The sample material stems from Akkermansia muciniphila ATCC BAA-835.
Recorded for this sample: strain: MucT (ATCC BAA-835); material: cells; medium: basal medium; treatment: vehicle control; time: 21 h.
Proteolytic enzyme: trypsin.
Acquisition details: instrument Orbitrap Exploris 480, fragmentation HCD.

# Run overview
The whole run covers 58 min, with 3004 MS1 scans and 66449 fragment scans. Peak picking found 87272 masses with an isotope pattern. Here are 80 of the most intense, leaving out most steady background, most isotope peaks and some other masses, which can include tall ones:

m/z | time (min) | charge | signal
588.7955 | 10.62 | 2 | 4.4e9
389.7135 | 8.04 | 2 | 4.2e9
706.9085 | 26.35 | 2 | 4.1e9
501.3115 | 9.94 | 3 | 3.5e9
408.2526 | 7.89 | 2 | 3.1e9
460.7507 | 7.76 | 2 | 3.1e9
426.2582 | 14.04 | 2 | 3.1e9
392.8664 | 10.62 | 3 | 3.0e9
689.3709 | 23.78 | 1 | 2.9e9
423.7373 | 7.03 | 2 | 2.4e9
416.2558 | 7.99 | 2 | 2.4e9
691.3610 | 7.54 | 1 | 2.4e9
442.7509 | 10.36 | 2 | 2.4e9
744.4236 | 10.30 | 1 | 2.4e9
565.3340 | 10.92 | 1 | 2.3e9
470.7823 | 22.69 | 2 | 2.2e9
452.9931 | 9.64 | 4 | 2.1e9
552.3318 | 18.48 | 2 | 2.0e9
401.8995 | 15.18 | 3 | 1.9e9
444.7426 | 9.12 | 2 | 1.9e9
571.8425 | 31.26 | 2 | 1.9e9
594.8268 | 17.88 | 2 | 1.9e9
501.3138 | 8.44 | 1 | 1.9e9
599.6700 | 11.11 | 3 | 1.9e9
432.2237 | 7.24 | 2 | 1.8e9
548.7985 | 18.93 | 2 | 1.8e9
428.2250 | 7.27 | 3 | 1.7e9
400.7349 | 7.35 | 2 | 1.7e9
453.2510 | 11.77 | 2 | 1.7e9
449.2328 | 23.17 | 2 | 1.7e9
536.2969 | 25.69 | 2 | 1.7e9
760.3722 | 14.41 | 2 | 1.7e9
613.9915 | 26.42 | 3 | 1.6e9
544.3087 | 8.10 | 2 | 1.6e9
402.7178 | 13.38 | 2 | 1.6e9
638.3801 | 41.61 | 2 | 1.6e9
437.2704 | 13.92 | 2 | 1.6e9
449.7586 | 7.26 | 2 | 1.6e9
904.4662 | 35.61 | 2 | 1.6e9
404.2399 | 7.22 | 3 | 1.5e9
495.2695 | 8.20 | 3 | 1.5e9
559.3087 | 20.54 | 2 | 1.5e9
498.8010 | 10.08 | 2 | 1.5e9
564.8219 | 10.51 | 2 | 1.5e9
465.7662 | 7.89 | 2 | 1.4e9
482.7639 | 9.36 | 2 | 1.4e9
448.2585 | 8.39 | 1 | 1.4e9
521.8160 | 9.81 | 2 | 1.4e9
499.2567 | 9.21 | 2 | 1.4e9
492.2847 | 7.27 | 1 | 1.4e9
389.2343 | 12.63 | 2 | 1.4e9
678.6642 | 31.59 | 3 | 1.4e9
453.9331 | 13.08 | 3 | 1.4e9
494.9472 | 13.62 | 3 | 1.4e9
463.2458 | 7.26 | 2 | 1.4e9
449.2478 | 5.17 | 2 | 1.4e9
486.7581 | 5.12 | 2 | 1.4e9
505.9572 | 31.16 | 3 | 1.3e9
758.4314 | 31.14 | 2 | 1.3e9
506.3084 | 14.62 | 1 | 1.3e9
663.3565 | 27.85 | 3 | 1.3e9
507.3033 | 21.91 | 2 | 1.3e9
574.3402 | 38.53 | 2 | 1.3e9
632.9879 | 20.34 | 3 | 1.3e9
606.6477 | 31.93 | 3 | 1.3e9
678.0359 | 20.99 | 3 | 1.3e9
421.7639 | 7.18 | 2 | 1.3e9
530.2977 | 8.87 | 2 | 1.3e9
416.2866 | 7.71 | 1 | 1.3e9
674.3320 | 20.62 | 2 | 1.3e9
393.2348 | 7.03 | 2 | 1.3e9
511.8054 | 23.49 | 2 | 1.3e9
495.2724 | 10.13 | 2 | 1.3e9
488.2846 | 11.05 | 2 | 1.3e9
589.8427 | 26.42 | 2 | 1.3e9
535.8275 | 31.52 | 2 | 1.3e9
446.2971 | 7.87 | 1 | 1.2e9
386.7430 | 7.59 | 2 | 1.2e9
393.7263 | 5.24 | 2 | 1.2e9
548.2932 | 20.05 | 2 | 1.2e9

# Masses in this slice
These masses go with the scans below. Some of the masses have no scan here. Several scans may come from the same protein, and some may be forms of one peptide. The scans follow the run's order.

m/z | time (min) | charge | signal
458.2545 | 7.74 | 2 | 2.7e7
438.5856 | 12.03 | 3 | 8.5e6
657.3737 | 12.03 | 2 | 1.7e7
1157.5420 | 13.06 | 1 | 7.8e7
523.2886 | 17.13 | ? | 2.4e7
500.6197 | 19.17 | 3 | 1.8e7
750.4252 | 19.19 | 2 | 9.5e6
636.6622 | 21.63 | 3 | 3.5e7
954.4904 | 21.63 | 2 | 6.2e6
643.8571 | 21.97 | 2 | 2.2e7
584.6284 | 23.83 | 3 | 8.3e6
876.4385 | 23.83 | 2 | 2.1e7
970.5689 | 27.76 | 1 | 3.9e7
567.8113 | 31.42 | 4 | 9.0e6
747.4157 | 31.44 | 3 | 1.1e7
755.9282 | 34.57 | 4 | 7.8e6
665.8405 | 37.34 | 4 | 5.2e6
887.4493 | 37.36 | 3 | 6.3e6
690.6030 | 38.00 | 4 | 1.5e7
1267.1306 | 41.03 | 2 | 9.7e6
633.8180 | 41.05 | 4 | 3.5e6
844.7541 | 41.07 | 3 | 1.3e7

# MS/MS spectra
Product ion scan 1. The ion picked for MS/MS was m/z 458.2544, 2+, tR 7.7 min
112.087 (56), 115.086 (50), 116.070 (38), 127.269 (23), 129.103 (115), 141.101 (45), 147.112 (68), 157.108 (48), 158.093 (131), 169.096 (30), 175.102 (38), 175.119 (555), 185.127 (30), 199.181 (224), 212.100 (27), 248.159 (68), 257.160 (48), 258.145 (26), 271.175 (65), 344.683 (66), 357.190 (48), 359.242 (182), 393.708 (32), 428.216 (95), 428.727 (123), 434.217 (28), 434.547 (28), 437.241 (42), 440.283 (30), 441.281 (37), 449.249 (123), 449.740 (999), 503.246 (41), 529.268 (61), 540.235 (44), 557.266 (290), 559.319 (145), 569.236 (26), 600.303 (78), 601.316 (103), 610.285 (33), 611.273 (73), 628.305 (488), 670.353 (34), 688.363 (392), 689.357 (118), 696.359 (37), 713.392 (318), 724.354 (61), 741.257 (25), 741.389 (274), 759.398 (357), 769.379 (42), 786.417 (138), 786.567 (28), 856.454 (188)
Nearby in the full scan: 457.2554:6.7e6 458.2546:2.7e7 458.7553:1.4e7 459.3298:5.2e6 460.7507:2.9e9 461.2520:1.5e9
Ion assignments:
y1	175.119
y3	359.242
y5	559.319
y6	688.363
y6(2+)	344.683
y7	759.398
b3	357.190
b5	557.266
b6	628.305
b7	741.389
y1-H2O	157.108
y1-NH3	158.093
y2-NH3	271.175
y6-H2O	670.353
b5-NH3	540.235
b6-NH3	611.273
a7	713.392
prec-H2O(2+)	449.249
prec-NH3(2+)	449.740
int. AI	185.127
imm. R-NH3	112.087
Likeliest peptide: RAEAEAIR
Confidence: 99%

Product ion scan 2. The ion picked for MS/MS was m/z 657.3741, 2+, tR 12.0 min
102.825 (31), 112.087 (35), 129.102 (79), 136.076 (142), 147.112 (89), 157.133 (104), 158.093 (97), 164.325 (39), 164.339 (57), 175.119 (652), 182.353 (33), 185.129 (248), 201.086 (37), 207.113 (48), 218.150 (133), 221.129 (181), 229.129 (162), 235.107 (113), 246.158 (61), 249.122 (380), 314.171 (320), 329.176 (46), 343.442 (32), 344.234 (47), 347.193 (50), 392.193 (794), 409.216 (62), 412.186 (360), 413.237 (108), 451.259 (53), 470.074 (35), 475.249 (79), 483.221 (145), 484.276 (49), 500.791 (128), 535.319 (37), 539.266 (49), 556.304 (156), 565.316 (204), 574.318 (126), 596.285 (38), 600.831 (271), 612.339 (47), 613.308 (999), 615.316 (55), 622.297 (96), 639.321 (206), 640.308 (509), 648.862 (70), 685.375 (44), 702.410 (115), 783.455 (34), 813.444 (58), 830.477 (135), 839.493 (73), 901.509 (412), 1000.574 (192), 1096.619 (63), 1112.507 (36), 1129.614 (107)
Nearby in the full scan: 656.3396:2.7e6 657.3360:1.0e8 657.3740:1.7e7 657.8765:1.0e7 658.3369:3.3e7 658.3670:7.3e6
Ion assignments:
y1	147.112
y2	218.150
y3	347.193
y4	475.249
y5	574.318
y6	702.410
y7	830.477
y8	901.509
y8(2+)	451.259
y9	1000.574
y9(2+)	500.791
y10	1129.614
y10(2+)	565.316
y11(2+)	600.831
b2	185.129
b3	314.171
b4	413.237
b5	484.276
b6	612.339
b8	839.493
y1-H2O	129.102
y3-H2O	329.176
y5-H2O	556.304
y6-NH3	685.375
y7-NH3	813.444
a2	157.133
prec-NH3(2+)	648.862
Likeliest peptide: LAEVAQKVQEAK
Confidence: 99%

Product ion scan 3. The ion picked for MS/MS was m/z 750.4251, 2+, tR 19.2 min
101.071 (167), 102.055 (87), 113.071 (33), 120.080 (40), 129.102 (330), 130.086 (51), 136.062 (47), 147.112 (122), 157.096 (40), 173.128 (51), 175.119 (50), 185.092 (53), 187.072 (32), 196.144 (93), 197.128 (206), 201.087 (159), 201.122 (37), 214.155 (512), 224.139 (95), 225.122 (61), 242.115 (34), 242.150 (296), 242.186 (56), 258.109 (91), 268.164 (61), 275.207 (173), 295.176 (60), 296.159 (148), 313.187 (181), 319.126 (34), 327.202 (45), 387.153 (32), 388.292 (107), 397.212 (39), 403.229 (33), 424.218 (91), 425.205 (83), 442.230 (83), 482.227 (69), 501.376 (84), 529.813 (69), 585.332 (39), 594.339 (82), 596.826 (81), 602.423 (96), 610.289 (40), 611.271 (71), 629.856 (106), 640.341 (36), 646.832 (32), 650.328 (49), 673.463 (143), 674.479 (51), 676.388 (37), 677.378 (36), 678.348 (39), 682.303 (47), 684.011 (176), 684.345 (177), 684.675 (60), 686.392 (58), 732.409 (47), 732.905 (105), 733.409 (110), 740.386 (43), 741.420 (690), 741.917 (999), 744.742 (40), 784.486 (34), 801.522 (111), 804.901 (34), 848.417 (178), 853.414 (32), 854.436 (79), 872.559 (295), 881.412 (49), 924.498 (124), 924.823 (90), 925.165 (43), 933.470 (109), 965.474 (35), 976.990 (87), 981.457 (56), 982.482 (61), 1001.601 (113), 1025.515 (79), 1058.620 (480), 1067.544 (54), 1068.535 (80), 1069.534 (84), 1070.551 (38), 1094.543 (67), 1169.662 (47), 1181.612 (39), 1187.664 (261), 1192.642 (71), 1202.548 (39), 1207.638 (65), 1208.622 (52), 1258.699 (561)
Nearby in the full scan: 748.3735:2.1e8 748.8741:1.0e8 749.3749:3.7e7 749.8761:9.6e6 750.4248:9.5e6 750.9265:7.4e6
Ion assignments:
y1	147.112
y2	275.207
y3	388.292
y4	501.376
y5	602.423
y6	673.463
y7	801.522
y8	872.559
y9	1001.601
y10	1058.620
y10(2+)	529.813
y11	1187.664
y11(2+)	594.339
y12	1258.699
y12(2+)	629.856
y13(2+)	686.392
b2	242.150
b3	313.187
b4	442.230
b13(2+)	677.378
y1-H2O	129.102
y1-NH3	130.086
y7-NH3	784.486
y11-H2O	1169.662
y11-H2O(2+)	585.332
b2-H2O	224.139
b2-NH3	225.122
b3-H2O	295.176
b3-NH3	296.159
b4-H2O	424.218
b4-NH3	425.205
b5-NH3	482.227
b6-H2O	610.289
b6-NH3	611.271
b7-NH3	682.303
b10-H2O	981.457
b11-H2O	1094.543
b12-H2O	1207.638
b12-NH3	1208.622
a1	101.071
a2	214.155
prec-H2O(2+)	741.420
prec-NH3(2+)	741.917
int. EG	187.072
int. AE	201.087
int. LK	242.186
int. AEG	258.109
int. AEGE	387.153
imm. E	102.055
Likeliest peptide: QLAEGEAQATLLKK
Confidence: 99%

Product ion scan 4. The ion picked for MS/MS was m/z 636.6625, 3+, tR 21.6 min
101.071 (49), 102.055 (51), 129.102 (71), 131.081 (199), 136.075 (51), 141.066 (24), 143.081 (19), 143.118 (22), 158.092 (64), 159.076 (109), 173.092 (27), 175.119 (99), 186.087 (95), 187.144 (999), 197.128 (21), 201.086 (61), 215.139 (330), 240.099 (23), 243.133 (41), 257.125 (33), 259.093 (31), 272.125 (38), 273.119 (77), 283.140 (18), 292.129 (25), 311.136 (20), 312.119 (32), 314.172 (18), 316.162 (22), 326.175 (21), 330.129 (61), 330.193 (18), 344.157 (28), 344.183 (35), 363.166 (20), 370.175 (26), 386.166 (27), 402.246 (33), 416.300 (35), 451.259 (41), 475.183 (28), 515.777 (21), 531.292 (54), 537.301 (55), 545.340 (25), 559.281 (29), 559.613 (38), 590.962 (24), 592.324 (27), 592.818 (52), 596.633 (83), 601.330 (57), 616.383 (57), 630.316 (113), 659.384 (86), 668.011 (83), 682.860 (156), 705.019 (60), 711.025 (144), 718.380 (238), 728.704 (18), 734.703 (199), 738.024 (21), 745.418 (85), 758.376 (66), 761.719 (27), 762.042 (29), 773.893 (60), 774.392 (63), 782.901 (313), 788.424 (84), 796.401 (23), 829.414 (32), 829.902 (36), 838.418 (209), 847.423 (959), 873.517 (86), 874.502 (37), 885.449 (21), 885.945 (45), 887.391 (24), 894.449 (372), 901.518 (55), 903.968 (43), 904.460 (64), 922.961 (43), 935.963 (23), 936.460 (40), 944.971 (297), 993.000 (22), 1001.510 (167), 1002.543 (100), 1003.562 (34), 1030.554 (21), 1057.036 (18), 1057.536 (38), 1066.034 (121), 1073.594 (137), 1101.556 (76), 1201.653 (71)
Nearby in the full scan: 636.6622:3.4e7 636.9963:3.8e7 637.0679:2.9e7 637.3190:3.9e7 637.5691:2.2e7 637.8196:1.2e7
Ion assignments:
y1	175.119
y3	416.300
y4	545.340
y5	616.383
y6	745.418
y7	873.517
y9	1073.594
y9(2+)	537.301
y10	1201.653
y10(2+)	601.330
y11(2+)	682.860
y12(2+)	718.380
y13(2+)	782.901
y14(2+)	847.423
y15(2+)	903.968
b2	215.139
b3	344.183
y1-NH3	158.092
y10-H2O(2+)	592.324
y10-NH3(2+)	592.818
y13-H2O(2+)	773.893
y13-NH3(2+)	774.392
y14-H2O(2+)	838.418
b2-H2O	197.128
b3-H2O	326.175
a2	187.144
int. EA-CO	173.092
int. EA	201.086
int. LE	243.133
int. EE	259.093
int. YQ	292.129
int. EEA-H2O	312.119
int. AEL	314.172
int. EEA	330.129
int. AYQ	363.166
imm. Q	101.071
imm. E	102.055
imm. Y	136.075
Likeliest peptide: TLEEAYQAEKEAELKR
Confidence: 99%
Likely interfering peptide: SANAAEITPSRSSNEELEKELNR [z=4] - b2 159.076, b3 273.119, b4 344.157, y3 402.246, y4 531.292, y5 659.384, y6 788.424, y8 1030.554

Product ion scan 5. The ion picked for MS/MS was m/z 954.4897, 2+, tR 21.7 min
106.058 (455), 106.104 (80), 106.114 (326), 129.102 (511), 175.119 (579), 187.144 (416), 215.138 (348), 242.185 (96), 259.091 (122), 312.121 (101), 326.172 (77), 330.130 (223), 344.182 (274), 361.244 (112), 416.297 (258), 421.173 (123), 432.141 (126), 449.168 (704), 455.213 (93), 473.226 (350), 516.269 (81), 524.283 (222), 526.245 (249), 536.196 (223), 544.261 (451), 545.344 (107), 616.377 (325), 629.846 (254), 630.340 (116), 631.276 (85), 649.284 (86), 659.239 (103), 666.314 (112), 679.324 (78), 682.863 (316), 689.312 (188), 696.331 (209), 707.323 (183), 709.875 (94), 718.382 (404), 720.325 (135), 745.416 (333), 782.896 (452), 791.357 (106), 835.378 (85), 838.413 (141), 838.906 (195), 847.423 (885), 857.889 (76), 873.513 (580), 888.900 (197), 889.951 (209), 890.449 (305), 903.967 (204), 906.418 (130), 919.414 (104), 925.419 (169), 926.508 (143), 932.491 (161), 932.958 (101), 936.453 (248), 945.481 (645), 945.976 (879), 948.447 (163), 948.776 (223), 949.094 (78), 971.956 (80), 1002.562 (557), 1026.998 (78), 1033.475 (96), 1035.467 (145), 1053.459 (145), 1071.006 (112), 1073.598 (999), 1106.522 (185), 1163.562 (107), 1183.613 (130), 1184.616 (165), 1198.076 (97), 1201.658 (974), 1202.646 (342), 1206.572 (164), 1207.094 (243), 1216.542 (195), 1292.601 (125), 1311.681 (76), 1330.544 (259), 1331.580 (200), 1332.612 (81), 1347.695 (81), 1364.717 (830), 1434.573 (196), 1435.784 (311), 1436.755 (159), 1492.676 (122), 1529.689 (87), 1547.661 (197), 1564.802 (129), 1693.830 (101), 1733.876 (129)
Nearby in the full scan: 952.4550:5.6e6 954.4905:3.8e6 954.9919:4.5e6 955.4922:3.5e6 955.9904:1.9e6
The same neutral mass as scan 4, in a different charge state and at about the same time. The peaks in common include scan 4's y7, y9, y10, y11(2+), y12(2+), y13(2+), y14(2+) and y15(2+).
Ion assignments:
y1	175.119
y3	416.297
y4	545.344
y5	616.377
y6	745.416
y7	873.513
y8	1002.562
y9	1073.598
y10	1201.658
y11	1364.717
y11(2+)	682.863
y12(2+)	718.382
y13	1564.802
y13(2+)	782.896
y14	1693.830
y14(2+)	847.423
y15(2+)	903.967
b2	215.138
b3	344.182
b4	473.226
b5	544.261
b6	707.323
b7	835.378
b8	906.418
b9	1035.467
b10	1163.562
b11	1292.601
b13	1492.676
b15	1733.876
y10-NH3	1184.616
y11-NH3	1347.695
y12-NH3(2+)	709.875
y14-H2O(2+)	838.413
y14-NH3(2+)	838.906
b3-H2O	326.172
b4-H2O	455.213
b5-H2O	526.245
b6-H2O	689.312
a2	187.144
a5	516.269
prec-H2O(2+)	945.481
prec-NH3(2+)	945.976
int. LK	242.185
int. EE	259.091
int. EEA-H2O	312.121
int. EEA	330.130
Likeliest peptide: TLEEAYQAEKEAELKR
Confidence: 99%

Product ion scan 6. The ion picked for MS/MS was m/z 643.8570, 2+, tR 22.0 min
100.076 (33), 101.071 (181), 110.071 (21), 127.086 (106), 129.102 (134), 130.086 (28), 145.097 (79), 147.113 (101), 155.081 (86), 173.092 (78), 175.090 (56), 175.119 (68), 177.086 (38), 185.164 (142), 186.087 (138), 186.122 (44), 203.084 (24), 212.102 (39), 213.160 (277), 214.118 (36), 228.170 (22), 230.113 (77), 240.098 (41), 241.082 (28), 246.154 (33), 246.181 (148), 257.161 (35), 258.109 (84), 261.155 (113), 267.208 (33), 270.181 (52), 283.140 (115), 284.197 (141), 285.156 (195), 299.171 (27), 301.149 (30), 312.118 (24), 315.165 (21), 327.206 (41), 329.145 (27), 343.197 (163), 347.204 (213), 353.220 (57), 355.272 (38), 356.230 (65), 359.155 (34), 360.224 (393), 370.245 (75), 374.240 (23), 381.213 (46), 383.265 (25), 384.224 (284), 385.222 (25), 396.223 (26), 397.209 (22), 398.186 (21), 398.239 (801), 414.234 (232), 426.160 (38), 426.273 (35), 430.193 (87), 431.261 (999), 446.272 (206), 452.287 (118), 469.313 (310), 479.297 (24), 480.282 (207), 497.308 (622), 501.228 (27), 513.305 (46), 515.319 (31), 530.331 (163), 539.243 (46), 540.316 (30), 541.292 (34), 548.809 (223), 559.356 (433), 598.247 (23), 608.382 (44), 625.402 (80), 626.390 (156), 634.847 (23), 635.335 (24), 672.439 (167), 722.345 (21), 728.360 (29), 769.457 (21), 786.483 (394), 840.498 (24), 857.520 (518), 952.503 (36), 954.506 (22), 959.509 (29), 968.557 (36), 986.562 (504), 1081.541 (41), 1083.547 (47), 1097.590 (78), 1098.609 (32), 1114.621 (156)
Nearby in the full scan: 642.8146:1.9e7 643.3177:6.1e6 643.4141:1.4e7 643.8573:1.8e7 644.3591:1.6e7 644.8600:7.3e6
Ion assignments:
y1	175.119
y2	246.154
y3	347.204
y4	446.272
y5	559.356
y6	672.439
y7	786.483
y8	857.520
y9	986.562
y10	1114.621
b2	173.092
b3	301.149
b4	430.193
b5	501.228
b7	728.360
y7-NH3	769.457
y8-NH3	840.498
y9-H2O	968.557
y10-NH3	1097.590
y10-H2O(2+)	548.809
b2-H2O	155.081
b3-H2O	283.140
b6-NH3	598.247
a2	145.097
prec-H2O(2+)	634.847
int. ANI	299.171
int. QEA	329.145
int. TQE	359.155
imm. Q	101.071
Likeliest peptide: ATQEANILVTAR
Confidence: 99%

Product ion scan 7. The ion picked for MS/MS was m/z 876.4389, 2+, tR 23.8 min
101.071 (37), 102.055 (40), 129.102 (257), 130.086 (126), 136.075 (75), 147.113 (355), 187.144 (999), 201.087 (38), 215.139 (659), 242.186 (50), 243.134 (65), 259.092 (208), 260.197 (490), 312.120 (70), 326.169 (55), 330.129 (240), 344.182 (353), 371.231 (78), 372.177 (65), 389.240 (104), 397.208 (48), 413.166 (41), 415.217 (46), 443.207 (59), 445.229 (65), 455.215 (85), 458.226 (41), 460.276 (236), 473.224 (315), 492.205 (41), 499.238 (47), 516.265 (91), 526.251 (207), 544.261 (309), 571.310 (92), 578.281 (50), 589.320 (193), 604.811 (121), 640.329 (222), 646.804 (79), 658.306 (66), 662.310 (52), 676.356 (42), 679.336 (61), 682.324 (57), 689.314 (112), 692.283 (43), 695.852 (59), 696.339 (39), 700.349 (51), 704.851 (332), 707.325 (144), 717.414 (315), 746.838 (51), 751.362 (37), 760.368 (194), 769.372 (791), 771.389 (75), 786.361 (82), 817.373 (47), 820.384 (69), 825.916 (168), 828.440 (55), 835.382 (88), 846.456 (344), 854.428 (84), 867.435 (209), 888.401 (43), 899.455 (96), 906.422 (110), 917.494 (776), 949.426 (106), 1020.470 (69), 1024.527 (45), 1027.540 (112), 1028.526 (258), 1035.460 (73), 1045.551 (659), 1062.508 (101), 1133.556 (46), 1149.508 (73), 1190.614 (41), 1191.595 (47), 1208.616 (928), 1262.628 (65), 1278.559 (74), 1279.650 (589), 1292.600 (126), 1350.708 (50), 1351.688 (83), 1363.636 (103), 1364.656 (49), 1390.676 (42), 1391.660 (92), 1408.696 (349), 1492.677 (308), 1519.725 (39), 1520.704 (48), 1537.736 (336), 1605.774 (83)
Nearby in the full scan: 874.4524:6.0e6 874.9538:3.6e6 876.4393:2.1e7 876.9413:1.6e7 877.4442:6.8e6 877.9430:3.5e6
Compared with scan 5, the neutral mass is about 156.10 Da lighter. Shared peaks include that scan's b4, b5, b6, b7, b8, b9, b11 and b13. Shifted by that mass: that scan's y3 to 260.197 (y2 here), y4 to 389.240 (y3 here), y5 to 460.276 (y4 here), y6 to 589.320 (y5 here), y7 to 717.414 (y6 here).
Ion assignments:
y1	147.113
y2	260.197
y3	389.240
y4	460.276
y5	589.320
y6	717.414
y7	846.456
y8	917.494
y9	1045.551
y10	1208.616
y10(2+)	604.811
y11	1279.650
y11(2+)	640.329
y12	1408.696
y12(2+)	704.851
y13	1537.736
y13(2+)	769.372
y14(2+)	825.916
b2	215.139
b3	344.182
b4	473.224
b5	544.261
b6	707.325
b7	835.382
b8	906.422
b9	1035.460
b11	1292.600
b11(2+)	646.804
b12	1363.636
b12(2+)	682.324
b13	1492.677
b13(2+)	746.838
b14	1605.774
y1-H2O	129.102
y1-NH3	130.086
y2-H2O	242.186
y3-H2O	371.231
y5-H2O	571.310
y7-H2O	828.440
y7-NH3(2+)	415.217
y9-H2O	1027.540
y9-NH3	1028.526
y10-H2O	1190.614
y10-NH3	1191.595
y11-NH3	1262.628
y12-H2O	1390.676
y12-NH3	1391.660
y12-H2O(2+)	695.852
y12-NH3(2+)	696.339
y13-H2O	1519.725
y13-NH3	1520.704
y13-H2O(2+)	760.368
b3-H2O	326.169
b4-H2O	455.215
b5-H2O	526.251
b6-H2O	689.314
b7-H2O	817.373
b8-H2O	888.401
a2	187.144
a4	445.229
a5	516.265
prec-H2O(2+)	867.435
int. EA	201.087
int. LE	243.134
int. EE	259.092
int. EEA-H2O	312.120
int. EEA	330.129
int. LEE	372.177
int. AEKE	458.226
int. EAYQ	492.205
imm. Q	101.071
imm. E	102.055
imm. Y	136.075
Likeliest peptide: TLEEAYQAEKEAELK
Confidence: 99%

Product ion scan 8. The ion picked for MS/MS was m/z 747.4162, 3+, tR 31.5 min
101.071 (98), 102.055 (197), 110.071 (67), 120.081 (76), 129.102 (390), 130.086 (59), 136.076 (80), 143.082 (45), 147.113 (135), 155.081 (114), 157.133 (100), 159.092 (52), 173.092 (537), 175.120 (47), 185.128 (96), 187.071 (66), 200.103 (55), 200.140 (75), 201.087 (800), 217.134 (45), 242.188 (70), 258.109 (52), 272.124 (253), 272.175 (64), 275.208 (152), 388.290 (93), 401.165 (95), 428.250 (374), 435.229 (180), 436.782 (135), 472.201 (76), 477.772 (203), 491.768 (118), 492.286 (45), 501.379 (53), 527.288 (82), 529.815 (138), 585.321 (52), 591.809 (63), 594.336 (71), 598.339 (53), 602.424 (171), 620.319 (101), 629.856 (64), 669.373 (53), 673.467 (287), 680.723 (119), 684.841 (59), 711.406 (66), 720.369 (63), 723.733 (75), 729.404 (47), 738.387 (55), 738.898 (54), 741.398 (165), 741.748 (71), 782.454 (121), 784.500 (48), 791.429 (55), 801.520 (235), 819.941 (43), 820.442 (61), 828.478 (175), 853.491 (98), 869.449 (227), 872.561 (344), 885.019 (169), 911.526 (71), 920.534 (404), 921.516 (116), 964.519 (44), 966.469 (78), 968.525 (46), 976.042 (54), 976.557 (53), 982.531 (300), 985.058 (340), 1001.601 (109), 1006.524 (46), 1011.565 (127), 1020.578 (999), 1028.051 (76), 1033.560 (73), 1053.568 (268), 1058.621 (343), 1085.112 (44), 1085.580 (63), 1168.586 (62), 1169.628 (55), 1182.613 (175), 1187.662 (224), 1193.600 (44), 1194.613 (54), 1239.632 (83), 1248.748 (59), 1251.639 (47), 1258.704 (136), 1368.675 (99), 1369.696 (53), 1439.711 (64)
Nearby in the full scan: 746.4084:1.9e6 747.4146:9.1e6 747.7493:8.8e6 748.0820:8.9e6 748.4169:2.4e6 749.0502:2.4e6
Relative to scan 3, the neutral mass is about 740.39 Da heavier. Shared peaks include that scan's y8, y9, y10, y10(2+), y11, y11(2+), y12 and y12(2+). Shifted by that mass: that scan's b2 to 982.531 (b9 here), b3 to 1053.568 (b10 here), b4 to 1182.613 (b11 here).
Ion assignments:
y1	147.113
y2	275.208
y3	388.290
y4	501.379
y5	602.424
y6	673.467
y7	801.520
y8	872.561
y8(2+)	436.782
y9	1001.601
y10	1058.621
y10(2+)	529.815
y11	1187.662
y11(2+)	594.336
y12	1258.704
y12(2+)	629.856
y15(2+)	828.478
y16(2+)	885.019
y17(2+)	920.534
y18(2+)	985.058
y19(2+)	1020.578
y19(3+)	680.723
y20(3+)	723.733
b2	201.087
b3	272.124
b4	401.165
b5	472.201
b8	869.449
b8(2+)	435.229
b9	982.531
b9(2+)	491.768
b10	1053.568
b10(2+)	527.288
b11	1182.613
b11(2+)	591.809
b12	1239.632
b12(2+)	620.319
b13	1368.675
b13(2+)	684.841
b14	1439.711
y1-H2O	129.102
y1-NH3	130.086
y7-NH3	784.500
y17-H2O(2+)	911.526
y19-H2O(2+)	1011.565
b9-H2O	964.519
a2	173.092
int. AI-CO	157.133
int. AI	185.128
int. EG	187.071
int. AQ	200.103
int. LK	242.188
int. AEG	258.109
imm. Q	101.071
imm. E	102.055
Likeliest peptide: AEAEAIRQLAEGEAQATLLKK
Confidence: 99%

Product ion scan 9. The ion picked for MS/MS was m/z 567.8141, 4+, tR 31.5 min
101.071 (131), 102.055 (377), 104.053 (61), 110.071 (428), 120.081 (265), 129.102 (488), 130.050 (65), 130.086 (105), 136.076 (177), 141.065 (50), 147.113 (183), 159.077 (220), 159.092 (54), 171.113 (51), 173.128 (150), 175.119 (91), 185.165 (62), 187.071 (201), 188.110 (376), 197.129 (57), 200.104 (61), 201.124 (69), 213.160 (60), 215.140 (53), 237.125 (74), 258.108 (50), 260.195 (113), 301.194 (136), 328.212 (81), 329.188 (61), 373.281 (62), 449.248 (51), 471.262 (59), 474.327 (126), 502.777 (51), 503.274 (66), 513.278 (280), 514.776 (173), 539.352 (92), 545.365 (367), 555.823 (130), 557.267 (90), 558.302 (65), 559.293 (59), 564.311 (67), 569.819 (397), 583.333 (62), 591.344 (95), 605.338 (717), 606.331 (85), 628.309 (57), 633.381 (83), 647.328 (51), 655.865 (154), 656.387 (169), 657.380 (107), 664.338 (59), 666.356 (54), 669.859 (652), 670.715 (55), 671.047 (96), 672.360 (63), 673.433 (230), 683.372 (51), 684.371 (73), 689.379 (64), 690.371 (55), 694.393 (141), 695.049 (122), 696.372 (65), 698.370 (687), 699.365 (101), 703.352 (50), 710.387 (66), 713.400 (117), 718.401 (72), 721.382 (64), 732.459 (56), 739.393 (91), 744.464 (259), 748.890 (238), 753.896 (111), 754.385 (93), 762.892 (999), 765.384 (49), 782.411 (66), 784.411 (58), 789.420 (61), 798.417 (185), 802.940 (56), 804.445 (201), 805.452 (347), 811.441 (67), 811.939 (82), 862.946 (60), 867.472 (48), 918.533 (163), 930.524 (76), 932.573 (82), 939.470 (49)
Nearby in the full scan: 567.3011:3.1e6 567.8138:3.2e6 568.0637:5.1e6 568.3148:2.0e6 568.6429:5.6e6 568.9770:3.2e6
Ion assignments:
y1	147.113
y2	260.195
y3	373.281
y4	474.327
y5	545.365
y7	744.464
y9	930.524
b5	557.267
b6	628.309
b8(2+)	449.248
b9(2+)	513.278
b10(2+)	569.819
b11(2+)	605.338
b12(2+)	669.859
b13(2+)	698.370
b14(2+)	762.892
b15(2+)	798.417
y1-H2O	129.102
y1-NH3	130.086
y6-H2O(2+)	328.212
b14-NH3(2+)	754.385
b18-H2O(2+)	939.470
int. EG-CO	159.077
int. EG	187.071
int. TL-H2O	197.129
int. AQ	200.104
int. TL	215.140
int. AEG	258.108
imm. Q	101.071
imm. E	102.055
Likeliest peptide: RAEAEAIRQLAEGEAQATLLK
Confidence: 99%

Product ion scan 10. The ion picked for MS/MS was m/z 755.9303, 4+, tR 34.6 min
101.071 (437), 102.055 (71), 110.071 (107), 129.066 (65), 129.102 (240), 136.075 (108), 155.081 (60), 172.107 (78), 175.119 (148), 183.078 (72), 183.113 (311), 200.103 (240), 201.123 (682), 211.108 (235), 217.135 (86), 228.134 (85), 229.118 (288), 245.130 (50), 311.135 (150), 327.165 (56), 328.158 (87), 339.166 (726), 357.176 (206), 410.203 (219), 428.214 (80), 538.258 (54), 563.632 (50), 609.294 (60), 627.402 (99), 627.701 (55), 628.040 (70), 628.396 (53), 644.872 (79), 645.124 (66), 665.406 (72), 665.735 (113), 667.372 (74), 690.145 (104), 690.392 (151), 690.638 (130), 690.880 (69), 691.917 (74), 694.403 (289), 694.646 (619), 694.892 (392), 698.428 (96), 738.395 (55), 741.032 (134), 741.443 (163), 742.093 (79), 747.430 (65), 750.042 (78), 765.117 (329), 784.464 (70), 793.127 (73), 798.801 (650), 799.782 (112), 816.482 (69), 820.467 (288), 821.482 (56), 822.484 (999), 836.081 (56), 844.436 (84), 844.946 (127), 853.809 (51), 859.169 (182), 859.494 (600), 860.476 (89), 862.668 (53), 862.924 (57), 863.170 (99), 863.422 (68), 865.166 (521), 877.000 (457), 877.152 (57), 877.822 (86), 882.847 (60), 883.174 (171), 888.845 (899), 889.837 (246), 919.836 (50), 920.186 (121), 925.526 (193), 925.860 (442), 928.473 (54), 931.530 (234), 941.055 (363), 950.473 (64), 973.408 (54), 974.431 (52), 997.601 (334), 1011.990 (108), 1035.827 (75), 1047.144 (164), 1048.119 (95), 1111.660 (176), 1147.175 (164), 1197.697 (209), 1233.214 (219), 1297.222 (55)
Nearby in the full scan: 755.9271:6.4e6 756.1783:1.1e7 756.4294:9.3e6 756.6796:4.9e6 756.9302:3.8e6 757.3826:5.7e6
Ion assignments:
y1	175.119
y11(2+)	627.402
y12(2+)	691.917
y14(2+)	820.467
y15(2+)	877.000
y16(2+)	941.055
y16(3+)	627.701
y17(2+)	997.601
y17(3+)	665.406
y18(2+)	1047.144
y18(3+)	698.428
y19(2+)	1111.660
y19(3+)	741.443
y20(2+)	1147.175
y20(3+)	765.117
y21(2+)	1197.697
y21(3+)	798.801
y22(2+)	1233.214
y22(3+)	822.484
y23(3+)	865.166
y24(3+)	888.845
y25(3+)	931.530
b2	229.118
b3	357.176
b4	428.214
y13-NH3(2+)	747.430
b2-H2O	211.108
b3-H2O	339.166
b4-H2O	410.203
b5-H2O	538.258
b6-H2O	609.294
a1	102.055
a2	201.123
int. QA-CO	172.107
int. QA	200.103
int. VQ	228.134
imm. Q	101.071
y16(3+) isotope	628.040
y17(3+) isotope	665.735
Likeliest peptide: EVQAQATAEVLKLEQEGKAQALLIQRR
Confidence: 99%

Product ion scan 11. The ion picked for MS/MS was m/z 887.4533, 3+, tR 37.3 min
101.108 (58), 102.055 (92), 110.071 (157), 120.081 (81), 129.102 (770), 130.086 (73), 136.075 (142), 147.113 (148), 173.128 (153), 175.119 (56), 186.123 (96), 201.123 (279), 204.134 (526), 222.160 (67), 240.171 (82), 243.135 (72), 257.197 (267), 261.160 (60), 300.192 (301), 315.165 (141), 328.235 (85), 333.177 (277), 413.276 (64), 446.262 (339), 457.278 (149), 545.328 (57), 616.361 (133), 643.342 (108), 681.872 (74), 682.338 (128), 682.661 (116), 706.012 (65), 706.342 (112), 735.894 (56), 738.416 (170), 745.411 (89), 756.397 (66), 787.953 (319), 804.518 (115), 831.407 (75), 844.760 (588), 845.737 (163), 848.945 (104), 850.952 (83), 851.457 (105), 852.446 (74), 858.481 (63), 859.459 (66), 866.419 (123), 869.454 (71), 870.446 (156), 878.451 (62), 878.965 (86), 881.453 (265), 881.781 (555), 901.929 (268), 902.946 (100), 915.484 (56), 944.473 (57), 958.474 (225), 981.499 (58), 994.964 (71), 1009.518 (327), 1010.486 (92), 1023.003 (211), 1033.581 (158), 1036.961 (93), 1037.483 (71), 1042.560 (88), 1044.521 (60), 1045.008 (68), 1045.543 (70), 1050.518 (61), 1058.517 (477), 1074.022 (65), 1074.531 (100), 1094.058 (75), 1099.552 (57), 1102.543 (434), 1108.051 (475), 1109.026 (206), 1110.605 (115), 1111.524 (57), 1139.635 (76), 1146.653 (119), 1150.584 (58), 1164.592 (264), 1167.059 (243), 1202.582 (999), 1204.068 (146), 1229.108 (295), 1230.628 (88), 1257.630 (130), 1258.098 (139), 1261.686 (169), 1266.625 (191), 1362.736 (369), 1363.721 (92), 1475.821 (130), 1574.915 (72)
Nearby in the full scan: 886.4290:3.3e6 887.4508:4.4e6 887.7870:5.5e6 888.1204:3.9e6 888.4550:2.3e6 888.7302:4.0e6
Ion assignments:
y1	147.113
y2	204.134
y3	333.177
y4	446.262
y5	545.328
y6	616.361
y7	745.411
y8	858.481
y15(2+)	735.894
y17(2+)	850.952
y18(2+)	915.484
y20(2+)	1009.518
y21(2+)	1074.022
y22(2+)	1102.543
y23(2+)	1167.059
y24(2+)	1202.582
y25(2+)	1266.625
y25(3+)	844.760
b2	257.197
b2(2+)	129.102
b3	328.235
b4	457.278
b6	643.342
b8	831.407
b17(2+)	866.419
b18(2+)	901.929
b19(2+)	958.474
b20(2+)	1023.003
b21(2+)	1058.517
b22(2+)	1108.051
b23(2+)	1164.592
b24(2+)	1229.108
b25(2+)	1257.630
y1-NH3	130.086
y2-H2O	186.123
y3-H2O	315.165
y25-NH3(2+)	1258.098
b2-NH3	240.171
b22-NH3(2+)	1099.552
a1	101.108
prec-H2O(3+)	881.453
prec-NH3(3+)	881.781
int. IE	243.135
imm. E	102.055
y17(2+) isotope	851.457
y21(2+) isotope	1074.531
Likeliest peptide: KKAEGEGMEMVGRGEAAAIEAVLEGK
Confidence: 99%
Likely interfering peptide: TVVITDINDFRLGLAK [z=2] - b2 201.123, b3 300.192, b4 413.276, y9 1033.581, y11 1261.686, y12 1362.736, y13 1475.821

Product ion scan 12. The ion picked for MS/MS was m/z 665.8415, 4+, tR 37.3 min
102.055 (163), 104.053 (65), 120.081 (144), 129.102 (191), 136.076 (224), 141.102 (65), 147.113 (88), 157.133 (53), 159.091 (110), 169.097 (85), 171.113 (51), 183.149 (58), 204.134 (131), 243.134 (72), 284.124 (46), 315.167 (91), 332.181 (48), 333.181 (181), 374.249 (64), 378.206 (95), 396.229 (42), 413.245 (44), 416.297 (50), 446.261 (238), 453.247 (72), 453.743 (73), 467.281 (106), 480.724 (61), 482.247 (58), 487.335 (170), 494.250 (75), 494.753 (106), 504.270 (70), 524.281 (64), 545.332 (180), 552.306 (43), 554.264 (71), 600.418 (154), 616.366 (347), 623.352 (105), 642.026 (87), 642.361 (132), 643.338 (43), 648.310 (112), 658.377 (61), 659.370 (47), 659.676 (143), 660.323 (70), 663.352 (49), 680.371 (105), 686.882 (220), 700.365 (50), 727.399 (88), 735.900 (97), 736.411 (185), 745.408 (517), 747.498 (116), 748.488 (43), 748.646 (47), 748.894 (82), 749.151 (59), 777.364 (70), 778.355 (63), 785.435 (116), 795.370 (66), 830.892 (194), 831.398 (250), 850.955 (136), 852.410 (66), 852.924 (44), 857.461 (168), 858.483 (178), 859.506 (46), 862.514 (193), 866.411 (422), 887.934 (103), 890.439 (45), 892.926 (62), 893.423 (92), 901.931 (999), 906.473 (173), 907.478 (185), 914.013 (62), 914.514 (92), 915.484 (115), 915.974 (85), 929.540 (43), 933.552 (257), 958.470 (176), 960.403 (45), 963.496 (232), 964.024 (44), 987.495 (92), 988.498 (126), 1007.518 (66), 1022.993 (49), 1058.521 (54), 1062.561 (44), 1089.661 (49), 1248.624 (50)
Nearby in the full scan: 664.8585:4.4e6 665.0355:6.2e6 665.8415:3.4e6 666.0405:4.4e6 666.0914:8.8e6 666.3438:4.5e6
Same neutral mass as scan 11, at another charge and at about the same time. The peaks in common include scan 11's y4, y5, y6, y7, y8, y15(2+), y17(2+) and y18(2+).
Ion assignments:
y1	147.113
y2	204.134
y3	333.181
y4	446.261
y5	545.332
y6	616.366
y7	745.408
y8	858.483
y9	929.540
y15(2+)	735.900
y16(2+)	785.435
y17(2+)	850.955
y18(2+)	915.484
b2(2+)	129.102
b6	643.338
b7	700.365
b8	831.398
b9(2+)	480.724
b15(2+)	795.370
b16(2+)	830.892
b16(3+)	554.264
b17(2+)	866.411
b18(2+)	901.931
b19(2+)	958.470
b20(2+)	1022.993
b21(2+)	1058.521
y3-H2O	315.167
y7-H2O	727.399
y18-H2O(2+)	906.473
b18-H2O(2+)	892.926
b18-NH3(2+)	893.423
b25-H2O(2+)	1248.624
int. AV	171.113
int. IE	243.134
imm. E	102.055
imm. M	104.053
Likeliest peptide: KKAEGEGMEMVGRGEAAAIEAVLEGK
Confidence: 99%
Likely interfering peptide: APLNQVGPEGVADFLAIRK [z=3] - b2 169.097, y3 416.297, y4 487.335, b5 524.281, y5 600.418, b6 623.352, b7 680.371, y7 862.514, y8 933.552, b10 963.496, b11 1062.561

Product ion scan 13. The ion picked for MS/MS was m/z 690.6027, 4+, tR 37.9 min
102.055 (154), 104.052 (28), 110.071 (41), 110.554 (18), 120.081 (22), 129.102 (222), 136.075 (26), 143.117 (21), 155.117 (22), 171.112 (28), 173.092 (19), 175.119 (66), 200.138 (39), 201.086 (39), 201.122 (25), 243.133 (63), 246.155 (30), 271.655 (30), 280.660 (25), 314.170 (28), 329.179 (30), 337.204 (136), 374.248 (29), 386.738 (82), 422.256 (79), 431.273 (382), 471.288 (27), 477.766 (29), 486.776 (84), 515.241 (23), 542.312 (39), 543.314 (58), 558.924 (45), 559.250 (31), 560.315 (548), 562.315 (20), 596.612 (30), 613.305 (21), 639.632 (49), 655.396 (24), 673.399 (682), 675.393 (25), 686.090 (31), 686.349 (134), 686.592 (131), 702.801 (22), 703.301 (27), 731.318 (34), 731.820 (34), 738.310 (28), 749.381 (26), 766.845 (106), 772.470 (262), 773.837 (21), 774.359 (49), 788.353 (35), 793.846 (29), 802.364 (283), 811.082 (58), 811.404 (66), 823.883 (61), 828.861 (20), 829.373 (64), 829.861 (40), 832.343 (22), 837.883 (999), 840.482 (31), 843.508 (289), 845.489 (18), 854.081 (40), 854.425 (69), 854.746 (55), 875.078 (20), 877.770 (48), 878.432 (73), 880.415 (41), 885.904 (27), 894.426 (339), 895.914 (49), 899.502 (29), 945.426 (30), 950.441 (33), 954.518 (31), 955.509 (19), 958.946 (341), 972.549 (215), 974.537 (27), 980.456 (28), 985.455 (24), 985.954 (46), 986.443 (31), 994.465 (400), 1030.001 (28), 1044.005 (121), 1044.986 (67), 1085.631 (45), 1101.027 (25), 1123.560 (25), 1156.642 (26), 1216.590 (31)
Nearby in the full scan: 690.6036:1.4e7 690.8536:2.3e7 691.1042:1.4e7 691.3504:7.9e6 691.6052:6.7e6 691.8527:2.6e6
Ion assignments:
y1	175.119
y2	246.155
y3	374.248
y4	431.273
y5	560.315
y5(2+)	280.660
y6	673.399
y6(2+)	337.204
y7	772.470
y7(2+)	386.738
y8	843.508
y8(2+)	422.256
y9	972.549
y9(2+)	486.776
y10	1085.631
y10(2+)	543.314
y24(3+)	811.082
y25(3+)	854.081
y26(3+)	877.770
b2	200.138
b3	329.179
b5	515.241
b7	703.301
b8	832.343
b14(2+)	731.318
b15(2+)	766.845
b16(2+)	802.364
b17(2+)	837.883
b17(3+)	558.924
b18(2+)	894.426
b18(3+)	596.612
b19(2+)	958.946
b19(3+)	639.632
b20(2+)	994.465
b21(2+)	1044.005
y5-H2O	542.312
y5-H2O(2+)	271.655
y6-H2O	655.396
y9-NH3	955.509
y9-H2O(2+)	477.766
b16-NH3(2+)	793.846
b17-NH3(2+)	829.373
b18-NH3(2+)	885.904
b19-NH3(2+)	950.441
b20-H2O(2+)	985.455
b20-NH3(2+)	985.954
prec-H2O(4+)	686.090
prec-NH3(4+)	686.349
int. AV-CO	143.117
int. AV	171.112
int. AE-CO	173.092
int. AE	201.086
int. IE	243.133
int. AIE	314.170
imm. E	102.055
imm. M	104.052
b14(2+) isotope	731.820
Likeliest peptide: KAEGEGMEMVGRGEAAAIEAVLEGKAR
Confidence: 99%

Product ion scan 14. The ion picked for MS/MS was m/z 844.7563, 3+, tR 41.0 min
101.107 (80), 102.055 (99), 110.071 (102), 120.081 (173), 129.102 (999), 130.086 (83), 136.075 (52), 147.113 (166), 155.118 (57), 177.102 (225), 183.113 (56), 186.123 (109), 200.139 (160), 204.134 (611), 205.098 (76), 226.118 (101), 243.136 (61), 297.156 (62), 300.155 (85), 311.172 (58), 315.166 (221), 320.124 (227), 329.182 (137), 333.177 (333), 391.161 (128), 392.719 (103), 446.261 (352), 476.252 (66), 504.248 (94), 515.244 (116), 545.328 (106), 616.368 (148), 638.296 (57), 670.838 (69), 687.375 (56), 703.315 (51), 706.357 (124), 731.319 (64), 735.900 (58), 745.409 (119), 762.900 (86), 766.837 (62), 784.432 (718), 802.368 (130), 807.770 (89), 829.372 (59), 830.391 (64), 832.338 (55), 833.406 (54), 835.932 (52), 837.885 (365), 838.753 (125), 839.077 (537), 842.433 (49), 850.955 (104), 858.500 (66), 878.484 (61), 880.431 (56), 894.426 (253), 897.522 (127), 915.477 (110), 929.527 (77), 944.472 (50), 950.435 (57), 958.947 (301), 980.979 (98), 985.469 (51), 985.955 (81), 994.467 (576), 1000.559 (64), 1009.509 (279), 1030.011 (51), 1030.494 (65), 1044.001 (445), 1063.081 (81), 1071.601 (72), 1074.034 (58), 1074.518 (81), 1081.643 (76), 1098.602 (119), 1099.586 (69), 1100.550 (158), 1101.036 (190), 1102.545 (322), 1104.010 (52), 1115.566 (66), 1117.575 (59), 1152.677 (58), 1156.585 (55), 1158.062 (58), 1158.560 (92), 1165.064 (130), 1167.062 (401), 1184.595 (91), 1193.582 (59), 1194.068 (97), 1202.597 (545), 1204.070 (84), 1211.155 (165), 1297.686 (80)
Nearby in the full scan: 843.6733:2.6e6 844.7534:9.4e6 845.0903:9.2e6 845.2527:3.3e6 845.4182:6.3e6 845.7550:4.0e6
Relative to scan 12, this peptide measures about 128.09 Da lighter. Recurring here: that scan's y5, y6, y7, y8, y9, y15(2+), y17(2+) and y18(2+). Shifted by that mass, divided by the ion's charge: scan 12's b6 to 515.244 (b5 here), b8 to 703.315 (b7 here), b15(2+) to 731.319 (b14(2+) here), b16(2+) to 766.837 (b15(2+) here), b17(2+) to 802.368 (b16(2+) here).
Ion assignments:
y1	147.113
y2	204.134
y3	333.177
y4	446.261
y5	545.328
y6	616.368
y7	745.409
y8	858.500
y9	929.527
y10	1000.559
y11	1071.601
y15(2+)	735.900
y17(2+)	850.955
y18(2+)	915.477
y19(2+)	980.979
y20(2+)	1009.509
y21(2+)	1074.034
y22(2+)	1102.545
y23(2+)	1167.062
y24(2+)	1202.597
b2	200.139
b3	329.182
b5	515.244
b7	703.315
b8	832.338
b12(2+)	638.296
b14(2+)	731.319
b15(2+)	766.837
b16(2+)	802.368
b17(2+)	837.885
b18(2+)	894.426
b19(2+)	958.947
b20(2+)	994.467
b21(2+)	1044.001
b22(2+)	1100.550
b23(2+)	1165.064
b24(2+)	1193.582
y1-H2O	129.102
y1-NH3	130.086
y2-H2O	186.123
y3-H2O	315.166
y17-NH3(2+)	842.433
y23-H2O(2+)	1158.062
y23-NH3(2+)	1158.560
y24-NH3(2+)	1194.068
b2-NH3	183.113
b3-H2O	311.172
b17-NH3(2+)	829.372
b19-NH3(2+)	950.435
b20-H2O(2+)	985.469
b20-NH3(2+)	985.955
a1	101.107
prec-H2O(3+)	838.753
prec-NH3(3+)	839.077
int. IE	243.136
int. EAV	300.155
imm. E	102.055
Likeliest peptide: KAEGEGMEMVGRGEAAAIEAVLEGK
Confidence: 99%
Likely interfering peptide: GFDALINQNLSRESLAAPQAGDVVHQLSHAAIIPSSLQPR [z=5] - b2 205.098, b3 320.124, b4 391.161, b5 504.248, y6 687.375, y7 784.432, y8 897.522, y10 1081.643, y11 1152.677

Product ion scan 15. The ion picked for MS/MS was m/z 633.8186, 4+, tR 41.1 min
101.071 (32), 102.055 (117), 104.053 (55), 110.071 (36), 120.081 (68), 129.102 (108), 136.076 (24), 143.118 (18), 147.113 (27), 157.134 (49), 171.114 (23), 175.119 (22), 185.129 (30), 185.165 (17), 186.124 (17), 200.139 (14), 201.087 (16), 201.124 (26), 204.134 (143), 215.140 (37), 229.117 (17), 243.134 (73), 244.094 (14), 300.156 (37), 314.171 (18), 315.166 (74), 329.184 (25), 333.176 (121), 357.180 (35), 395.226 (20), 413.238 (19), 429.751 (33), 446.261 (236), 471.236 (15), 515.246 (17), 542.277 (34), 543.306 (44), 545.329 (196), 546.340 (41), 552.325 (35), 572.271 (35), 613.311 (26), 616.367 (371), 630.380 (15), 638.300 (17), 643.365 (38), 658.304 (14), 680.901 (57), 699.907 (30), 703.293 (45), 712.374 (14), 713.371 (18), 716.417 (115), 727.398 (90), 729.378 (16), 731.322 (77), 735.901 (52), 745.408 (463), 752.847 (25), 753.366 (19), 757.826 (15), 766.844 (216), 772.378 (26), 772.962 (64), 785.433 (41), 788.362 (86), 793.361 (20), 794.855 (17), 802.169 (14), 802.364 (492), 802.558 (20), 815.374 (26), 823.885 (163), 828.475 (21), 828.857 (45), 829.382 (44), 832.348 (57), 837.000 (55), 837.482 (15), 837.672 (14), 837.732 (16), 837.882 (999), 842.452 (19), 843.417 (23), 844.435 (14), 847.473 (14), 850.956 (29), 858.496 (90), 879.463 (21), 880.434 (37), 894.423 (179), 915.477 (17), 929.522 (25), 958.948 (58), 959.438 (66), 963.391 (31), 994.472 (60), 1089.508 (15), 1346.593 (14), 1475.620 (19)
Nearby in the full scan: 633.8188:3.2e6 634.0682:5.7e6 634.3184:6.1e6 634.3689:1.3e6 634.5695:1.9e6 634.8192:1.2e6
Same neutral mass as scan 14, in a different charge state and at about the same time. Shared peaks include that scan's y5, y6, y7, y8, y9, y15(2+), y17(2+) and y18(2+).
Ion assignments:
y1	147.113
y2	204.134
y3	333.176
y4	446.261
y5	545.329
y6	616.367
y7	745.408
y8	858.496
y8(2+)	429.751
y9	929.522
y15(2+)	735.901
y16(2+)	785.433
y17(2+)	850.956
y18(2+)	915.477
b2	200.139
b3	329.184
b5	515.246
b6	572.271
b8	832.348
b9	963.391
b12(2+)	638.300
b14(2+)	731.322
b15(2+)	766.844
b16(2+)	802.364
b17(2+)	837.882
b18(2+)	894.423
b19(2+)	958.948
b20(2+)	994.472
y1-H2O	129.102
y2-H2O	186.124
y3-H2O	315.166
y7-H2O	727.398
y17-NH3(2+)	842.452
b16-H2O(2+)	793.361
b17-NH3(2+)	829.382
int. AV-CO	143.118
int. AI-CO	157.134
int. AV	171.114
int. AI	185.129
int. AE	201.087
int. IE-CO	215.140
int. IE	243.134
int. GEG	244.094
int. EAV	300.156
int. AIE	314.171
int. IEAV	413.238
imm. E	102.055
imm. M	104.053
Likeliest peptide: KAEGEGMEMVGRGEAAAIEAVLEGK
Confidence: 99%

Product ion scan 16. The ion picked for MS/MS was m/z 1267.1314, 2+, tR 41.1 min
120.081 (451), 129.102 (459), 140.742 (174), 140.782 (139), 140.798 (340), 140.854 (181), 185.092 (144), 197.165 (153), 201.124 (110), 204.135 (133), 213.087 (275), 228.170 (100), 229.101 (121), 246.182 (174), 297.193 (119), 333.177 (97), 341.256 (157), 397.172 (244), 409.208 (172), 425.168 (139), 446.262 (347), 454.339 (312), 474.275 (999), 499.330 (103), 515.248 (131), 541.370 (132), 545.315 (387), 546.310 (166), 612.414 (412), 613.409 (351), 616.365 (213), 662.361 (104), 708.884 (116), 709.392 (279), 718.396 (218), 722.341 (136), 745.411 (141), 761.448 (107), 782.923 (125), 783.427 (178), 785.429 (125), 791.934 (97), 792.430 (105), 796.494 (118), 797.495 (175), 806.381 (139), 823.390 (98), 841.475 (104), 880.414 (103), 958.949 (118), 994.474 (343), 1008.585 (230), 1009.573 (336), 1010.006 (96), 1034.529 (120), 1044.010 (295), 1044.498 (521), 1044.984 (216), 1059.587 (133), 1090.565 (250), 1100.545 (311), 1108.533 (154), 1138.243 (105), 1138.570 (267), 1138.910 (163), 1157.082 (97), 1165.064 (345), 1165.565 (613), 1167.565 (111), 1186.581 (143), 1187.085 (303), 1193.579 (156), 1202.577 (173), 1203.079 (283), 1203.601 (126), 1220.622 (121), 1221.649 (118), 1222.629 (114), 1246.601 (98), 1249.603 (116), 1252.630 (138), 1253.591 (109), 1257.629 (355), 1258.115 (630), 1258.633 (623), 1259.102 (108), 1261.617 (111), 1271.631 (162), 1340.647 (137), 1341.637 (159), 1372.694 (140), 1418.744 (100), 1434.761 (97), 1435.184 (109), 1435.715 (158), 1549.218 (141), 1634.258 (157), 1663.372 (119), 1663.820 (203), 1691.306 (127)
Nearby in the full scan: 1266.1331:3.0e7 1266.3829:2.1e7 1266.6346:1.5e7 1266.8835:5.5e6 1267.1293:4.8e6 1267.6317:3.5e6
Ion assignments:
y2	204.135
y3	333.177
y4	446.262
y6	616.365
y7	745.411
y16(2+)	785.429
y24(2+)	1202.577
b5	515.248
b19(2+)	958.949
b20(2+)	994.474
b21(2+)	1044.010
b22(2+)	1100.545
b23(2+)	1165.064
b24(2+)	1193.579
y1-H2O	129.102
y8-NH3	841.475
prec-H2O(2+)	1257.629
prec-NH3(2+)	1258.115
b23(2+) isotope	1165.565
y24(2+) isotope	1203.079
Likeliest peptide: KAEGEGMEMVGRGEAAAIEAVLEGK via the M+1 peak
Confidence: 80%

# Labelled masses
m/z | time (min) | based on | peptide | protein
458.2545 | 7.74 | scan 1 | RAEAEAIR | Band 7 protein (B2UPD8)
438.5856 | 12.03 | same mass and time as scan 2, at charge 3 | LAEVAQKVQEAK | Band 7 protein (B2UPD8)
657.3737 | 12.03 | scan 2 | LAEVAQKVQEAK | Band 7 protein (B2UPD8)
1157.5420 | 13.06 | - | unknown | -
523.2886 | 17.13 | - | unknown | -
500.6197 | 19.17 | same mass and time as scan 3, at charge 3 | QLAEGEAQATLLKK | Band 7 protein (B2UPD8)
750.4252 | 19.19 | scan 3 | QLAEGEAQATLLKK | Band 7 protein (B2UPD8)
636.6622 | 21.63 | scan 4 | TLEEAYQAEKEAELKR | Band 7 protein (B2UPD8)
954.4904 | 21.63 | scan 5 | TLEEAYQAEKEAELKR | Band 7 protein (B2UPD8)
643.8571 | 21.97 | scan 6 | ATQEANILVTAR | Band 7 protein (B2UPD8)
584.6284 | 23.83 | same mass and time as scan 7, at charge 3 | TLEEAYQAEKEAELK | Band 7 protein (B2UPD8)
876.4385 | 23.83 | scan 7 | TLEEAYQAEKEAELK | Band 7 protein (B2UPD8)
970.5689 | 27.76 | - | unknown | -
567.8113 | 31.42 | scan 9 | RAEAEAIRQLAEGEAQATLLK | Band 7 protein (B2UPD8)
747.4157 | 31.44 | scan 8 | AEAEAIRQLAEGEAQATLLKK | Band 7 protein (B2UPD8)
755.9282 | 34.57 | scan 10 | EVQAQATAEVLKLEQEGKAQALLIQRR | Band 7 protein (B2UPD8)
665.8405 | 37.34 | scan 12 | KKAEGEGMEMVGRGEAAAIEAVLEGK | Band 7 protein (B2UPD8)
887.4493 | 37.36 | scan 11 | KKAEGEGMEMVGRGEAAAIEAVLEGK | Band 7 protein (B2UPD8)
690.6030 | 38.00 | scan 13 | KAEGEGMEMVGRGEAAAIEAVLEGKAR | Band 7 protein (B2UPD8)
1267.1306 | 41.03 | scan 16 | KAEGEGMEMVGRGEAAAIEAVLEGK via the M+1 peak (uncertain) | Band 7 protein (B2UPD8), if the peptide is right
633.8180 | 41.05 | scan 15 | KAEGEGMEMVGRGEAAAIEAVLEGK | Band 7 protein (B2UPD8)
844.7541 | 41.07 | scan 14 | KAEGEGMEMVGRGEAAAIEAVLEGK | Band 7 protein (B2UPD8)

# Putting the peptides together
- Scans 1, 2, 3, 4, 5, 6, 7, 8, 9, 10, 11, 12, 13, 14 and 15: 12 peptides of Band 7 protein (Amuc_0578, B2UPD8). These scans cover residues 261-288, 294-305 and 312-386 of its 500 residues. Scan 16 may belong here too.